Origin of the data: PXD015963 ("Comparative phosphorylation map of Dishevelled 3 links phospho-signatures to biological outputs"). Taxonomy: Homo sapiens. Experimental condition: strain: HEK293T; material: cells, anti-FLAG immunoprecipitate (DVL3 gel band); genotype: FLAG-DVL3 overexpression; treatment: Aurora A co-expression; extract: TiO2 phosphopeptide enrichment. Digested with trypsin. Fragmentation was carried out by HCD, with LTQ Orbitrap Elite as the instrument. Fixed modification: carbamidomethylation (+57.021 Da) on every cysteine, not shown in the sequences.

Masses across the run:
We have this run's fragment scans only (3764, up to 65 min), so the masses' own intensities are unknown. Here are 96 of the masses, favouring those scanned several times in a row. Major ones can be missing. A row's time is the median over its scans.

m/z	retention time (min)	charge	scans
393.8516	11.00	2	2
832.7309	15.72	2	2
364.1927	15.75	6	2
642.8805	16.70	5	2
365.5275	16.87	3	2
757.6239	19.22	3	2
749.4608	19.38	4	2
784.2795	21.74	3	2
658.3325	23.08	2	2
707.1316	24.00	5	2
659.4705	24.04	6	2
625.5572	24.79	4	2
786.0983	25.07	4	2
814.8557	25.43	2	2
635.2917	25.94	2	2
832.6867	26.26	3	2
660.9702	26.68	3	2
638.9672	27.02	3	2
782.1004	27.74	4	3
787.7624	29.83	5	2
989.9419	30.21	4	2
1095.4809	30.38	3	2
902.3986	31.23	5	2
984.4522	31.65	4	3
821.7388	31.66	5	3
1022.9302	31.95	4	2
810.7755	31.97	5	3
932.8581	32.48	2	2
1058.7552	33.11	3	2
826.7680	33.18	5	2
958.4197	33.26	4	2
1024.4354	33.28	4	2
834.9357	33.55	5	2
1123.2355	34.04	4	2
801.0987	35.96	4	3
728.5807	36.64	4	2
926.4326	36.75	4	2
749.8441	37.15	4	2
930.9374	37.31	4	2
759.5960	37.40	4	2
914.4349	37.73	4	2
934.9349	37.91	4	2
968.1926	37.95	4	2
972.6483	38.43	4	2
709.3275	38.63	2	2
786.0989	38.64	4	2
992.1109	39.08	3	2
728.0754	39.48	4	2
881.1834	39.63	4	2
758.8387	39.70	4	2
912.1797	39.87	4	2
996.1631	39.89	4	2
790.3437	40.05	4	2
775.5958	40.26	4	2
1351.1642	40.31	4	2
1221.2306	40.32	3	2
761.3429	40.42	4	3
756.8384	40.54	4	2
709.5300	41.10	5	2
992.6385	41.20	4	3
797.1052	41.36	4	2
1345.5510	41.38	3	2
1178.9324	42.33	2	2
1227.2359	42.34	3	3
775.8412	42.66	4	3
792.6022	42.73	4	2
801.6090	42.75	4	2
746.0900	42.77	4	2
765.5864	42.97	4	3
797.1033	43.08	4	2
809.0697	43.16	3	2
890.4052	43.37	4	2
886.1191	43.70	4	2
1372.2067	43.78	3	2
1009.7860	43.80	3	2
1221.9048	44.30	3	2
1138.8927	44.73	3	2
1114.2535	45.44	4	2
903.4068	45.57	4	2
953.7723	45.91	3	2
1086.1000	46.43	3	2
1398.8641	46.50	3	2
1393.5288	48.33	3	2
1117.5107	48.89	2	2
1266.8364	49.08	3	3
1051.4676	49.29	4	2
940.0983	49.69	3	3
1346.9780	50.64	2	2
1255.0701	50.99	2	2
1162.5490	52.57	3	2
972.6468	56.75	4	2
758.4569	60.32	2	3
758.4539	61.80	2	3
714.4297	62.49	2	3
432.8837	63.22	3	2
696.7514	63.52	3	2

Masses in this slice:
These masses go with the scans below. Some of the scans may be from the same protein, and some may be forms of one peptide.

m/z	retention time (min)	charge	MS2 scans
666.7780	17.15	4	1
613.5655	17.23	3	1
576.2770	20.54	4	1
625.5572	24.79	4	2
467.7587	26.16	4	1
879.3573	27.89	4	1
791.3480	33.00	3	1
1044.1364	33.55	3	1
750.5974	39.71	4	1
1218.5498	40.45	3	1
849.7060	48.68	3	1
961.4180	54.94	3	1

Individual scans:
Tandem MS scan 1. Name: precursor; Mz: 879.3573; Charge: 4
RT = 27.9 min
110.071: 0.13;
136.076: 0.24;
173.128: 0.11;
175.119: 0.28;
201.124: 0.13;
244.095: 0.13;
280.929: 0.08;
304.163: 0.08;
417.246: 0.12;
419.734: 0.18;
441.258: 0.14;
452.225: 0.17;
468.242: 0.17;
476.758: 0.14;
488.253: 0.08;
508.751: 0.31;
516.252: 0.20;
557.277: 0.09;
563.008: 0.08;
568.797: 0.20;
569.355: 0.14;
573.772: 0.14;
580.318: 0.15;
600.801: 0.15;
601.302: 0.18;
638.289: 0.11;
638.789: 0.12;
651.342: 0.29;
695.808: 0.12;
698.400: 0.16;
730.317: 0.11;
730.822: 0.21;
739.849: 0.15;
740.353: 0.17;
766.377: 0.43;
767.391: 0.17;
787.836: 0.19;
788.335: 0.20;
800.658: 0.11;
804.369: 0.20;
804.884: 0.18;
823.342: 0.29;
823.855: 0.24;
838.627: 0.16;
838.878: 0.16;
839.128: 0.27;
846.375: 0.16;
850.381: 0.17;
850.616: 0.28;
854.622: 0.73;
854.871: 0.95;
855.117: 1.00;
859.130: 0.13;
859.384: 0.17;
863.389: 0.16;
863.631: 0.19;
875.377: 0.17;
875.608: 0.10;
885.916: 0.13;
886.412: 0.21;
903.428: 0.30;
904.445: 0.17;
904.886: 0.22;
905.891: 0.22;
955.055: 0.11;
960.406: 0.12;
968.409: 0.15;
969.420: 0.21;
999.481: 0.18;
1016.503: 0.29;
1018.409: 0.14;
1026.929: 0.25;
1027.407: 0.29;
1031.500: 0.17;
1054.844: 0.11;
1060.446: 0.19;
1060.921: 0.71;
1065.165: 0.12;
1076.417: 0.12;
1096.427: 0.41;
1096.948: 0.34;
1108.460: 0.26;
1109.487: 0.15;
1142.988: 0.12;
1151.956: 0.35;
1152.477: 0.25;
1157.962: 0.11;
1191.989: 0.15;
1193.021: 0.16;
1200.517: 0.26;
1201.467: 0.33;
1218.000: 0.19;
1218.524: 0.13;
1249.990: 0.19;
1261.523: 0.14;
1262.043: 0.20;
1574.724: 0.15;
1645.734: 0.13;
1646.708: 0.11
Candidate: NRGLKEGM[+15.9949]NPSYDEYADS[+79.9663]DEDQHDAYLER at M+1
Certainty: very high
From: FACT complex subunit SSRP1 (SSRP1, Q08945)
Labelled peaks: {"imm(H)": 110.071, "imm(Y)": 136.076, "y1": 175.119, "y2": 304.163, "y3": 417.246, "b4": 441.258, "y7^2+": 452.225, "b9^2+": 508.751, "y8^2+": 516.252, "b10^2+": 557.277, "b5": 569.355, "y9^2+": 573.772, "y4": 580.318, "b11^2+": 600.801, "b11^2+ M+1": 601.302, "y10^2+": 638.289, "y10^2+ M+1": 638.789, "y5": 651.342, "y11^2+": 695.808, "b6": 698.400, "y12-98^2+": 730.317, "b13-18^2+": 730.822, "b13^2+": 739.849, "b13^2+ M+1": 740.353, "y6": 766.377, "y13-98^2+": 787.836, "y13-98^2+ M+1": 788.335, "b14^2+": 804.369, "y14-98^2+": 823.342, "p-98^4+": 854.622, "p-98^4+ M+1": 854.871, "p-98^4+ M+2": 855.117, "y7-17": 886.412, "y7": 903.428, "y15-98^2+": 904.886, "b24^3+": 955.055, "b9-17": 999.481, "b9": 1016.503, "y17-98^2+": 1026.929, "y8": 1031.500, "y18-98^2+": 1108.460, "y19-98^2+": 1151.956}

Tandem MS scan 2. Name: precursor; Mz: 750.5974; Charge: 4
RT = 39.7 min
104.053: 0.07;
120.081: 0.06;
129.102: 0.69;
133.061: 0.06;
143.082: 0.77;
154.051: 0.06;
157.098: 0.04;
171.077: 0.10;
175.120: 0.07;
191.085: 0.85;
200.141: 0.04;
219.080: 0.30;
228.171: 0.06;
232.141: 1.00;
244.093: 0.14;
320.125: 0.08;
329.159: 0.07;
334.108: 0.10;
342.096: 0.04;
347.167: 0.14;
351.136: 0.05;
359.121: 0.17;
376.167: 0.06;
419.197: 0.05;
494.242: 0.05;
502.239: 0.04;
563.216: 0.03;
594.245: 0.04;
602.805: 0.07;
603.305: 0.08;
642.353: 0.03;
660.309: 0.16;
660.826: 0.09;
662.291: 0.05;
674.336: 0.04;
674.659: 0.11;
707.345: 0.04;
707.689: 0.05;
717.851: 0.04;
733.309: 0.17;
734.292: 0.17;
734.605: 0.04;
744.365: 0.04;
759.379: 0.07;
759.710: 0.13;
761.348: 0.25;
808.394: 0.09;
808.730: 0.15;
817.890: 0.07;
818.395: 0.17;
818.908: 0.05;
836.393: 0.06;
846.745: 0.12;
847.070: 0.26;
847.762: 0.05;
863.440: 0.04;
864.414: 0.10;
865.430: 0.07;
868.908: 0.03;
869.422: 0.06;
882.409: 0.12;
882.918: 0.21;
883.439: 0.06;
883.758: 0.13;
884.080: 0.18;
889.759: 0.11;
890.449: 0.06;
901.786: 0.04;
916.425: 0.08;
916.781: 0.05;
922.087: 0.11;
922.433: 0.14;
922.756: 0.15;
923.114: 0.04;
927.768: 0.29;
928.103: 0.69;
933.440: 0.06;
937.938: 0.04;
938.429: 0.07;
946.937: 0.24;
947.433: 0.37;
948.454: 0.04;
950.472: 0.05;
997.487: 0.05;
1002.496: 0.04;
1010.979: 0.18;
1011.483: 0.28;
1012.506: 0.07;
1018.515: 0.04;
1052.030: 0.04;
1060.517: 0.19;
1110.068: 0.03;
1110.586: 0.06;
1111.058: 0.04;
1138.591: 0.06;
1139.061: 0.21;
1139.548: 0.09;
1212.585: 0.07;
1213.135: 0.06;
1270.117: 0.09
Candidate: SMDQDFGVVKEEISDDNARLPCFNGR
Certainty: very high
From: Segment polarity protein dishevelled homolog DVL-2 (DVL2, O14641)
Labelled peaks: {"imm(M)": 104.053, "imm(F)": 120.081, "y1": 175.120, "a2": 191.085, "b2": 219.080, "y2": 232.141, "int. DFG": 320.125, "y3-17": 329.159, "b3": 334.108, "int. DQD": 359.121, "y10^2+": 602.805, "y10^2+ M+1": 603.305, "y11^2+": 660.309, "y18^3+": 707.345, "y6-17": 733.309, "y20^3+": 759.379, "y20^3+ M+1": 759.710, "y13^2+": 761.348, "y21^3+": 808.394, "y21^3+ M+1": 808.730, "y14^2+": 817.890, "y22^3+": 846.745, "y15^2+": 882.409, "y15^2+ M+1": 882.918, "y24^3+": 927.768, "y24^3+ M+1": 928.103, "y16-18^2+": 937.938, "y16-17^2+": 938.429, "y16^2+": 946.937, "y16^2+ M+1": 947.433, "y8-17": 1002.496, "y17^2+": 1010.979, "y17^2+ M+1": 1011.483, "y18^2+": 1060.517}

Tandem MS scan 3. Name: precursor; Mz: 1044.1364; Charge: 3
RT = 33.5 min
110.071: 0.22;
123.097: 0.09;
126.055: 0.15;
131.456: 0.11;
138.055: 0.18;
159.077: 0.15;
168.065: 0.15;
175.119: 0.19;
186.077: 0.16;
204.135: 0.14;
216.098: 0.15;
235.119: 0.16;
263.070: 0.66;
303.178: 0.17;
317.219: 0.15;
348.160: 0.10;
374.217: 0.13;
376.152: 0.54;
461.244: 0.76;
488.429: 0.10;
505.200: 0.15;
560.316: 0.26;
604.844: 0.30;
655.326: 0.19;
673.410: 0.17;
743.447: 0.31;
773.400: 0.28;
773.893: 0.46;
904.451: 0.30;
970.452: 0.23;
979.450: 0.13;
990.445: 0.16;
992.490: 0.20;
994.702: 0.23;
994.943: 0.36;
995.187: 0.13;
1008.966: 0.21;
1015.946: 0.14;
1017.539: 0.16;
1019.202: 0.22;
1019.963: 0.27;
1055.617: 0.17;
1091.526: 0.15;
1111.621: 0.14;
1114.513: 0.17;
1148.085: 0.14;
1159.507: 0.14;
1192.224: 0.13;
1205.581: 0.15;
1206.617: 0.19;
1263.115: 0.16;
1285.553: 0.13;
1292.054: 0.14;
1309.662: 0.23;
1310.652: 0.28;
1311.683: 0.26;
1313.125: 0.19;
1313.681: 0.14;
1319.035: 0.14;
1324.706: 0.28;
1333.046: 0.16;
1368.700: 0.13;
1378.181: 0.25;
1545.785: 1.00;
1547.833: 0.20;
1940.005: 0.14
Candidate: M[+15.9949]DIETNDTFSDEAVPESSKISQENEIGK at M+1
Certainty: moderate
Alternatives: M[+15.9949]DIETN[+0.9840]DTFSDEAVPESSKISQENEIGK [very low]
Either deamidation, or the instrument picked a heavier isotope.
From: Nibrin (NBN, O60934)
Labelled peaks, assuming the first: {"y2": 204.135, "b2": 263.070, "y3": 317.219, "a3": 348.160, "b3": 376.152, "b4": 505.200, "y5": 560.316, "y14^2+": 773.400, "y8": 904.451, "y9": 1017.539, "y22^2+": 1205.581, "b23^2+": 1285.553, "y24^2+": 1313.125, "y14": 1545.785}

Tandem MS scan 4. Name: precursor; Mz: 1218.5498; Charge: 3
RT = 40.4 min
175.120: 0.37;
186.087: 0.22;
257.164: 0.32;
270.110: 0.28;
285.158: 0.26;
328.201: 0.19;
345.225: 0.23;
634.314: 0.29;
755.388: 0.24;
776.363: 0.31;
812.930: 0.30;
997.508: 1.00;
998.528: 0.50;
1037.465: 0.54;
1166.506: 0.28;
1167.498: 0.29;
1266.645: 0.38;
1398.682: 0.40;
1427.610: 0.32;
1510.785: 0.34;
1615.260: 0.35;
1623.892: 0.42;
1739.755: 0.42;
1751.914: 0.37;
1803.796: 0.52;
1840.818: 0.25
Candidate: GGAVAADGRIEPGDM[+15.9949]LLQVNDMNFENM[+15.9949]SNDDAVR
Certainty: very low
Alternatives: GGAVAADGRIEPGDMLLQVNDM[+15.9949]NFENM[+15.9949]SNDDAVR [very low]; GGAVAADGRIEPGDM[+15.9949]LLQVNDM[+15.9949]NFENMSNDDAVR [very low]
The site of the modification is ambiguous.
From: Segment polarity protein dishevelled homolog DVL-2 (DVL2, O14641), if the peptide is right
Labelled peaks, assuming the first: {"y1": 175.120, "b3": 186.087, "y2-17": 257.164, "int. PGD": 270.110, "b4": 285.158, "y3-17": 328.201, "y3": 345.225, "b9": 755.388, "y7": 776.363, "b11": 997.508, "y12": 1427.610}

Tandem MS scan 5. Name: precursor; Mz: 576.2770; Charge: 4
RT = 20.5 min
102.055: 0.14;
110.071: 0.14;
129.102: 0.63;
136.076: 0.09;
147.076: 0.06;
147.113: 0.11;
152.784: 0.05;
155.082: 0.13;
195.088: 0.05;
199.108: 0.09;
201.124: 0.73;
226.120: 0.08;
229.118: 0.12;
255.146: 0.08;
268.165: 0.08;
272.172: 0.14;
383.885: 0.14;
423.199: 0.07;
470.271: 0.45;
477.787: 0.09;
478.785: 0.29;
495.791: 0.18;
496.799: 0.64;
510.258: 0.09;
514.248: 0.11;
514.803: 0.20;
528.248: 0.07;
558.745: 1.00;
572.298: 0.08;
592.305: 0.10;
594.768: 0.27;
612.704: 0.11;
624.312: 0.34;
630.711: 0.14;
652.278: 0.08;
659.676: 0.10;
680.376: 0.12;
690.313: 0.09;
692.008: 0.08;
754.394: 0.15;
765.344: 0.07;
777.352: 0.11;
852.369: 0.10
Candidate: DLGHNDKSSTPGLKSNT[+79.9663]PTPR
Certainty: moderate
Alternatives: DLGHNDKSSTPGLKS[+79.9663]NTPTPR [very low]
The site of the modification is ambiguous.
From: Transducin-like enhancer protein 3 (TLE3, Q04726)
Labelled peaks, assuming the first: {"imm(H)": 110.071, "a2": 201.124, "b2": 229.118, "y2-17": 255.146, "int. PGL": 268.165, "y2": 272.172, "b4": 423.199, "y4": 470.271, "b10^2+": 528.248, "y11^2+": 624.312, "b6": 652.278, "y19^3+": 692.008, "y7-98": 754.394, "y6": 765.344, "y7": 852.369}

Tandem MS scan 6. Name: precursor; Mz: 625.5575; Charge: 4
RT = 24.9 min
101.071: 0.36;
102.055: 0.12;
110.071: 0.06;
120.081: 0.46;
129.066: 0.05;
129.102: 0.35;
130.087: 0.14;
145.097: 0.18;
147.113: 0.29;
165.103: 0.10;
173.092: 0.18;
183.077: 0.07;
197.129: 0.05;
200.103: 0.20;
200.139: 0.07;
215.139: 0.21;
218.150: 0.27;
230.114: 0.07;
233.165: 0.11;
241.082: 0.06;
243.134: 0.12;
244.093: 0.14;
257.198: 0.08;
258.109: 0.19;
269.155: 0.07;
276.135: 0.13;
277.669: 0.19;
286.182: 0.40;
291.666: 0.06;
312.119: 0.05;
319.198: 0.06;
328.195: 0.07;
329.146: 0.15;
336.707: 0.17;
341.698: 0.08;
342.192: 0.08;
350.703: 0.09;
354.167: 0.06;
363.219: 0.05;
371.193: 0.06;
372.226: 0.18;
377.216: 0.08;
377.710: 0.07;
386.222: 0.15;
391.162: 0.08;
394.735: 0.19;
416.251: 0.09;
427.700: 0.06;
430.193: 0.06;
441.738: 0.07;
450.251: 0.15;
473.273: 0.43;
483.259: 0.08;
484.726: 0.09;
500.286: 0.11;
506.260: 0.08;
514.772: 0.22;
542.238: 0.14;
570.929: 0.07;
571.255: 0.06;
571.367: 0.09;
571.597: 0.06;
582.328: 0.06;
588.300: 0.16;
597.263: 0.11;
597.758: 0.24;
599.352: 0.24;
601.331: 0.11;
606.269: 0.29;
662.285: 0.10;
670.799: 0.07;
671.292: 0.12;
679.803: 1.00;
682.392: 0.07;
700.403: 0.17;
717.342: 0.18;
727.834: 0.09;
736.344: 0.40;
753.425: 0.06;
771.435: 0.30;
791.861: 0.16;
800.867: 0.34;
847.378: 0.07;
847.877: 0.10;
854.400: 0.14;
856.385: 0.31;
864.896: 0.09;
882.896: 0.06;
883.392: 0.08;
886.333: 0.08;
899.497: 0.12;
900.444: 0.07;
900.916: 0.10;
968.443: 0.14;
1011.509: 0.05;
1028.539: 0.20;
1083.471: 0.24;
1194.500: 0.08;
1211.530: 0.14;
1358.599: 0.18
Candidate: KKDQVTAQEIFQDNHEDGPTAK
Certainty: very high
From: X-ray repair cross-complementing protein 5 (XRCC5, P13010)
Labelled peaks: {"imm(Q)": 101.071, "imm(E)": 102.055, "imm(H)": 110.071, "imm(F)": 120.081, "b2^2+": 129.102, "y1-17": 130.087, "int. TA-28": 145.097, "y1": 147.113, "int. TA": 173.092, "int. AQ": 200.103, "y2-18": 200.139, "int. EI-28": 215.139, "y2": 218.150, "int. QE-28": 230.114, "int. EI": 243.134, "int. DQ": 244.093, "b2": 257.198, "int. QE": 258.109, "int. FQ": 276.135, "b5-17^2+": 291.666, "y3": 319.198, "int. AQE": 329.146, "b6-18^2+": 341.698, "b6-17^2+": 342.192, "b6^2+": 350.703, "int. QEI": 371.193, "b3": 372.226, "b7-18^2+": 377.216, "b7-17^2+": 377.710, "b7^2+": 386.222, "int. FQD": 391.162, "y4": 416.251, "y8^2+": 427.700, "int. TAQE": 430.193, "b8-17^2+": 441.738, "b8^2+": 450.251, "y5": 473.273, "b4-17": 483.259, "y9^2+": 484.726, "b4": 500.286, "b9-17^2+": 506.260, "b9^2+": 514.772, "y10^2+": 542.238, "b5-17": 582.328, "y6": 588.300, "y11-18^2+": 597.263, "y11-17^2+": 597.758, "b5": 599.352, "y11^2+": 606.269, "y12-18^2+": 670.799, "y12-17^2+": 671.292, "y12^2+": 679.803, "b6-18": 682.392, "b6": 700.403, "y7": 717.342, "y13-17^2+": 727.834, "y13^2+": 736.344, "b7-18": 753.425, "b7": 771.435, "y14-18^2+": 791.861, "y14^2+": 800.867, "y8": 854.400, "y15-17^2+": 856.385, "y15^2+": 864.896, "b8": 899.497, "y9": 968.443, "b9-17": 1011.509, "b9": 1028.539, "y10": 1083.471, "y11-17": 1194.500, "y11": 1211.530, "y12": 1358.599}

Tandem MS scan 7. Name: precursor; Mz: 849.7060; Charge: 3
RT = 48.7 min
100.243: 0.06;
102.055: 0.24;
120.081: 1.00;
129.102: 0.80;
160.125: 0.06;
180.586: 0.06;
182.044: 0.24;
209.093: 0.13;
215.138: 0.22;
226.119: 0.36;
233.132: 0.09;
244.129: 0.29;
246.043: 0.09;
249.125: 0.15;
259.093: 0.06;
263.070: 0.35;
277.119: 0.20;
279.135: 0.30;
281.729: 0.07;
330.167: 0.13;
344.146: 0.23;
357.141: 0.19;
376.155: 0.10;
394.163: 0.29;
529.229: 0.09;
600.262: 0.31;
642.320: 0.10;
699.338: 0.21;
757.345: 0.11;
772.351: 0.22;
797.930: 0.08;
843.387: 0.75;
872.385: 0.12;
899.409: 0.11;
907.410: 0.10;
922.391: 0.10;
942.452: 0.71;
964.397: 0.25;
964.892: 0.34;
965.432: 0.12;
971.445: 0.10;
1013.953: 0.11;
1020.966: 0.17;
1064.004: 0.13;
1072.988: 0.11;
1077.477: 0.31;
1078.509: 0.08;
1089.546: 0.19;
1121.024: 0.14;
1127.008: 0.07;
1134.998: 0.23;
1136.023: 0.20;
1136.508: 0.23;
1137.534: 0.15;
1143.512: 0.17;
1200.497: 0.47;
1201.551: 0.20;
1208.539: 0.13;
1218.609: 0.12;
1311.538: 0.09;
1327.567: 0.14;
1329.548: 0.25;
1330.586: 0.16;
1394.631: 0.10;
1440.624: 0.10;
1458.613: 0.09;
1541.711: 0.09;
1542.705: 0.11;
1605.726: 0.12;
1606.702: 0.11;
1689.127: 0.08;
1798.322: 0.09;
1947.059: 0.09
Candidate: DKPSGDTAAVFEEGGDVDDLLDM[+15.9949]I and a sodium ion in place of a proton (+21.982 Da), position not fixed by the fragments
Certainty: high
From: X-ray repair cross-complementing protein 5 (XRCC5, P13010)
Labelled peaks: {"imm(E)": 102.055, "imm(F)": 120.081, "y2-64": 215.138, "b2-18": 226.119, "b2": 244.129, "int. FE-28": 249.125, "int. EE": 259.093, "int. DM[+15.9949]": 263.070, "int. FE": 277.119, "y2": 279.135, "y3-64": 330.167, "int. PSGD": 357.141, "y3-18": 376.155, "y3": 394.163, "int. PSGDTA": 529.229, "b6": 600.262, "y6": 757.345, "b8": 772.351, "b9": 843.387, "y7": 872.385, "b10": 942.452, "b19^2+": 964.397, "b19^2+ M+1": 964.892, "y8": 971.445, "b21^2+": 1077.477, "b22^2+": 1134.998, "y11-64": 1136.508, "y11": 1200.497, "b12-17": 1201.551, "y12-18": 1311.538, "y12": 1329.548, "b13-17": 1330.586, "y13": 1458.613}

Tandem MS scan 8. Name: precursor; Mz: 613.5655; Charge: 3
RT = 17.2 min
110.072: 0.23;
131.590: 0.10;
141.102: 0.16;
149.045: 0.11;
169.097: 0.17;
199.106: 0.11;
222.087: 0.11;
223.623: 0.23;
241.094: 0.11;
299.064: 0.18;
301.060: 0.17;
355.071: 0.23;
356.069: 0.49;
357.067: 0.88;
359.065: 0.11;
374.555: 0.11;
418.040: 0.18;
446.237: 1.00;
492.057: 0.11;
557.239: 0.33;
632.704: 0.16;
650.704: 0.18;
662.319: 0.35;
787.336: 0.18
Candidate: APES[+79.9663]KSGSGS[+79.9663]ESEPSSR
Certainty: very low
Alternatives: APESKSGS[+79.9663]GS[+79.9663]ESEPSSR [very low]; APESKS[+79.9663]GSGS[+79.9663]ESEPSSR [very low]; APES[+79.9663]KSGS[+79.9663]GSESEPSSR [very low]
The site of the modification is ambiguous.
From: Segment polarity protein dishevelled homolog DVL-2 (DVL2, O14641), if the peptide is right
Labelled peaks, assuming the first: {"a2": 141.102, "b2": 169.097, "y4^2+": 223.623, "y4": 446.237, "b12^2+": 632.704, "y6": 662.319}

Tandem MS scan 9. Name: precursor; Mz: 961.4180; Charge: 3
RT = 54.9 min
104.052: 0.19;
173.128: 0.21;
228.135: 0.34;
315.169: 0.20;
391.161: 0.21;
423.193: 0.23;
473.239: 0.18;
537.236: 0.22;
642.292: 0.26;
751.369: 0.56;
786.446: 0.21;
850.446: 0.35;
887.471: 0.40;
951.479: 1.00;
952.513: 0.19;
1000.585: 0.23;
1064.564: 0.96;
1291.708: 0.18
Candidate: not identified

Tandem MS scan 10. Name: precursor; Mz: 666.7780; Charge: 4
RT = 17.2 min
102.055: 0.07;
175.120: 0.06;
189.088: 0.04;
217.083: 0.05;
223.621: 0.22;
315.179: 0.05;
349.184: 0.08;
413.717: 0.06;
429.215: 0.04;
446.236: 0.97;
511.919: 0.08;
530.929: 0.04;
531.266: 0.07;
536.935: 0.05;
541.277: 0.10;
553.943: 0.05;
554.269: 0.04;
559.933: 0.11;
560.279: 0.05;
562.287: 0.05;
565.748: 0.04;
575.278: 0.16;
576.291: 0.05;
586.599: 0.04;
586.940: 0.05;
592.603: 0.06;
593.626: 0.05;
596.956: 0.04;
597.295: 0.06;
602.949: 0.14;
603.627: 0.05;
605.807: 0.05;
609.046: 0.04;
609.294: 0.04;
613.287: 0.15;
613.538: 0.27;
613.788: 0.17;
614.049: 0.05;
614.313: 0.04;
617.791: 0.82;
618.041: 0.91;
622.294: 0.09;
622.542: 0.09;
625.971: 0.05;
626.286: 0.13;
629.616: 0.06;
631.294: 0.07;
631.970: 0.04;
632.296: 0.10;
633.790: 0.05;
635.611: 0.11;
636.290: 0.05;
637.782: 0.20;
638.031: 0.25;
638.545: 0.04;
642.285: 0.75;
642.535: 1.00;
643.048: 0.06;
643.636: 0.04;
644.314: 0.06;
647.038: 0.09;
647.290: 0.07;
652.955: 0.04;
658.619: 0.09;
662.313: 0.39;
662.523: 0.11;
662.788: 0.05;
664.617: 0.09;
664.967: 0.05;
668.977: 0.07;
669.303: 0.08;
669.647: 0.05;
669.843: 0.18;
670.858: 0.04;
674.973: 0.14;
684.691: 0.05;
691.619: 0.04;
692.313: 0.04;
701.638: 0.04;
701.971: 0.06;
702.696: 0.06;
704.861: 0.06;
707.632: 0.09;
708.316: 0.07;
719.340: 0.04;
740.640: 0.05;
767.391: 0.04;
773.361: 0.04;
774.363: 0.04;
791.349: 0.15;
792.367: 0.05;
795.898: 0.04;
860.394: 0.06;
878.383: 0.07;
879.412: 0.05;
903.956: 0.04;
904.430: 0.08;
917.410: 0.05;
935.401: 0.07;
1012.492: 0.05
Candidate: TGRPEERAPESKS[+79.9663]GS[+79.9663]GSESEPSSR
Certainty: moderate
Alternatives: TGRPEERAPESKSGS[+79.9663]GS[+79.9663]ESEPSSR [very low]; TGRPEERAPESKS[+79.9663]GSGS[+79.9663]ESEPSSR [very low]
The site of the modification is ambiguous.
From: Segment polarity protein dishevelled homolog DVL-2 (DVL2, O14641)
Labelled peaks, assuming the first: {"imm(E)": 102.055, "y1": 175.120, "y4^2+": 223.621, "b3": 315.179, "y3": 349.184, "b7^2+": 413.717, "y4-17": 429.215, "y4": 446.236, "b5": 541.277, "b10^2+": 562.287, "y5": 575.278, "p-98^4+": 642.285, "p-98^4+ M+1": 642.535, "y6": 662.313, "p-17^4+": 662.523, "b12^2+": 669.843, "y7": 791.349, "y8": 878.383, "y9-18": 917.410, "y9": 935.401}

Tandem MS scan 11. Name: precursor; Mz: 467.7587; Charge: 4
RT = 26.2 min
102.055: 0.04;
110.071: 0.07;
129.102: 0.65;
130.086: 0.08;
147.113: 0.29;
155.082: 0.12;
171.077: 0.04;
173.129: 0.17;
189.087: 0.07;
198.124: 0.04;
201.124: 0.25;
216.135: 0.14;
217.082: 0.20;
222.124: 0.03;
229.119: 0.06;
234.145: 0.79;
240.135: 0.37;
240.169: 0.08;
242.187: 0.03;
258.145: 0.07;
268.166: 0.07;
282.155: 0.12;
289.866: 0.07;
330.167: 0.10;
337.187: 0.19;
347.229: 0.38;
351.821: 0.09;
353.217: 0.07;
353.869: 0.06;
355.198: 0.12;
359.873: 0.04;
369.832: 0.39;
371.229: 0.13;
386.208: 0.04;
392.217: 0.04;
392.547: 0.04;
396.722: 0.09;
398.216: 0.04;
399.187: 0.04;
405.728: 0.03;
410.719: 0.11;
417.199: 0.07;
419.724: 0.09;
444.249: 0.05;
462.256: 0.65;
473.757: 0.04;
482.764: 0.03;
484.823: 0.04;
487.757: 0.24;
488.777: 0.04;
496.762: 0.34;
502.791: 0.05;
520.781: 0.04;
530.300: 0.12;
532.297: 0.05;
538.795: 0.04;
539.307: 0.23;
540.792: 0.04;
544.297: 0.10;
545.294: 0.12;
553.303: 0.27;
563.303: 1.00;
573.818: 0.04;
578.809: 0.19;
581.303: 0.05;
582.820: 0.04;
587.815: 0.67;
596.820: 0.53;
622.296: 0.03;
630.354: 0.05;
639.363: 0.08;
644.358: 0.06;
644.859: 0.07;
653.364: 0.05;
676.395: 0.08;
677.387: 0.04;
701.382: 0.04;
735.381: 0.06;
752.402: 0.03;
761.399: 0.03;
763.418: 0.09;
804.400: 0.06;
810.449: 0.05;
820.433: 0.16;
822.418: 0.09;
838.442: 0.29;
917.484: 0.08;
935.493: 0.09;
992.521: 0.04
Candidate: EKIKSDHPGISITDLSK
Certainty: very high
From: FACT complex subunit SSRP1 (SSRP1, Q08945)
Labelled peaks: {"a1": 102.055, "imm(H)": 110.071, "y1-18": 129.102, "y1-17": 130.086, "y1": 147.113, "int. PG": 155.082, "int. IS-28": 173.129, "int. TD-28": 189.087, "int. IS": 201.124, "y2-18": 216.135, "int. TD": 217.082, "int. DL": 229.119, "y2": 234.145, "b2-18": 240.135, "int. KI": 242.187, "b2": 258.145, "int. PGI": 268.166, "y5^2+": 282.155, "int. ITD": 330.167, "y3": 347.229, "b3-18": 353.217, "int. PGIS": 355.198, "b3": 371.229, "b11^3+": 398.216, "b7-18^2+": 410.719, "int. SITD": 417.199, "b7^2+": 419.724, "y4-18": 444.249, "y4": 462.256, "b9-18^2+": 487.757, "b9^2+": 496.762, "b10-18^2+": 544.297, "y5-18": 545.294, "b10^2+": 553.303, "y5": 563.303, "b11-18^2+": 587.815, "b11^2+": 596.820, "b12-18^2+": 644.358, "b12-18^2+ M+1": 644.859, "b12^2+": 653.364, "b6": 701.382, "b14^2+": 761.399, "y7": 763.418, "a7": 810.449, "b7-18": 820.433, "b7": 838.442, "b8-18": 917.484, "b8": 935.493, "b9": 992.521}

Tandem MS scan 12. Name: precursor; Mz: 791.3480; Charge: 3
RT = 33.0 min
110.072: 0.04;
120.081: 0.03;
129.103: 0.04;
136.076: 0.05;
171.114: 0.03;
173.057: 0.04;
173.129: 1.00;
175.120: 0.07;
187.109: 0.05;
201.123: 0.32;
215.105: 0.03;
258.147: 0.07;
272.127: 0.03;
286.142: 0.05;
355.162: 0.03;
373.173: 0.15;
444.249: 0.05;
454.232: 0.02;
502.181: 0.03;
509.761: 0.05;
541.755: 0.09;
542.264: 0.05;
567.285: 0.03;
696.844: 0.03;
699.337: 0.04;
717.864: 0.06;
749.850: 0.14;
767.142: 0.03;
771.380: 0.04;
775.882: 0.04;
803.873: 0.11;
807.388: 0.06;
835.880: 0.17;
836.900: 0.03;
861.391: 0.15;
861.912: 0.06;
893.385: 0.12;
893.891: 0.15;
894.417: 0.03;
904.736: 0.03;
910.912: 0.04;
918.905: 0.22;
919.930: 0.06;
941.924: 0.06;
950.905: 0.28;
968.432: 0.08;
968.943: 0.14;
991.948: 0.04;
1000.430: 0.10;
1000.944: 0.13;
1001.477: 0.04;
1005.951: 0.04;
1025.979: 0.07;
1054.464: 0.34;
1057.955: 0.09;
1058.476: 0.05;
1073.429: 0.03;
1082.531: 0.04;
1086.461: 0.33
Candidate: SLGDVDDGDTVTDFM[+15.9949]AQERER
Certainty: very high
From: Ribosome-releasing factor 2, mitochondrial (GFM2, Q969S9)
Labelled peaks: {"imm(F)": 120.081, "int. LG": 171.114, "int. GD": 173.057, "a2": 173.129, "y1": 175.120, "int. DV-28": 187.109, "b2": 201.123, "int. DV": 215.105, "b3": 258.147, "int. GDV": 272.127, "int. LGD": 286.142, "b4-18": 355.162, "b4": 373.173, "b5-18": 454.232, "y8-64^2+": 509.761, "y8^2+": 541.755, "y11^2+": 699.337, "y12^2+": 749.850, "y6-17": 771.380, "y14-64^2+": 803.873, "y14^2+": 835.880, "y15-64^2+": 861.391, "y15^2+": 893.385, "y15^2+ M+1": 893.891, "y16-64^2+": 918.905, "y16^2+": 950.905, "y17^2+": 1000.430, "y19-64^2+": 1054.464, "y18^2+": 1057.955, "y19^2+": 1086.461}

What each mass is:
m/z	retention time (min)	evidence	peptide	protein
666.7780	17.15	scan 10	TGRPEERAPESKS[+79.9663]GS[+79.9663]GSESEPSSR (site uncertain)	DVL2
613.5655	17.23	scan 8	APES[+79.9663]KSGSGS[+79.9663]ESEPSSR (only a guess)	DVL2, if the peptide is right
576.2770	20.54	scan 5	DLGHNDKSSTPGLKSNT[+79.9663]PTPR (site uncertain)	TLE3
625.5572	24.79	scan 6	KKDQVTAQEIFQDNHEDGPTAK	XRCC5
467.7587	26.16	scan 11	EKIKSDHPGISITDLSK	SSRP1
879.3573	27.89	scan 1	NRGLKEGM[+15.9949]NPSYDEYADS[+79.9663]DEDQHDAYLER at M+1	SSRP1
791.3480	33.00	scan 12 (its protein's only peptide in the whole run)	SLGDVDDGDTVTDFM[+15.9949]AQERER	GFM2 (rests on one peptide)
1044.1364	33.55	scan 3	M[+15.9949]DIETNDTFSDEAVPESSKISQENEIGK at M+1 (uncertain)	NBN
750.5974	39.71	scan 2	SMDQDFGVVKEEISDDNARLPCFNGR	DVL2
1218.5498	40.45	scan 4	GGAVAADGRIEPGDM[+15.9949]LLQVNDMNFENM[+15.9949]SNDDAVR (only a guess)	DVL2, if the peptide is right
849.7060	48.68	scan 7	DKPSGDTAAVFEEGGDVDDLLDM[+15.9949]I with a sodium ion in place of a proton (+21.982 Da) (unlocalised)	XRCC5
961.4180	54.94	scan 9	not assigned	-

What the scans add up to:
- Scans 1 and 11: 2 peptides of FACT complex subunit SSRP1 (SSRP1, Q08945). These scans cover residues 427-455 and 563-579 of its 709 residues.
- Scans 2 and 10: 2 peptides of Segment polarity protein dishevelled homolog DVL-2 (DVL2, O14641). These scans cover residues 59-84 and 604-627 of its 736 residues. Scans 4 and 8 may belong here too.
- Scans 6 and 7: 2 peptides of X-ray repair cross-complementing protein 5 (XRCC5, P13010). These scans cover residues 544-565 and 709-732 of its 732 residues.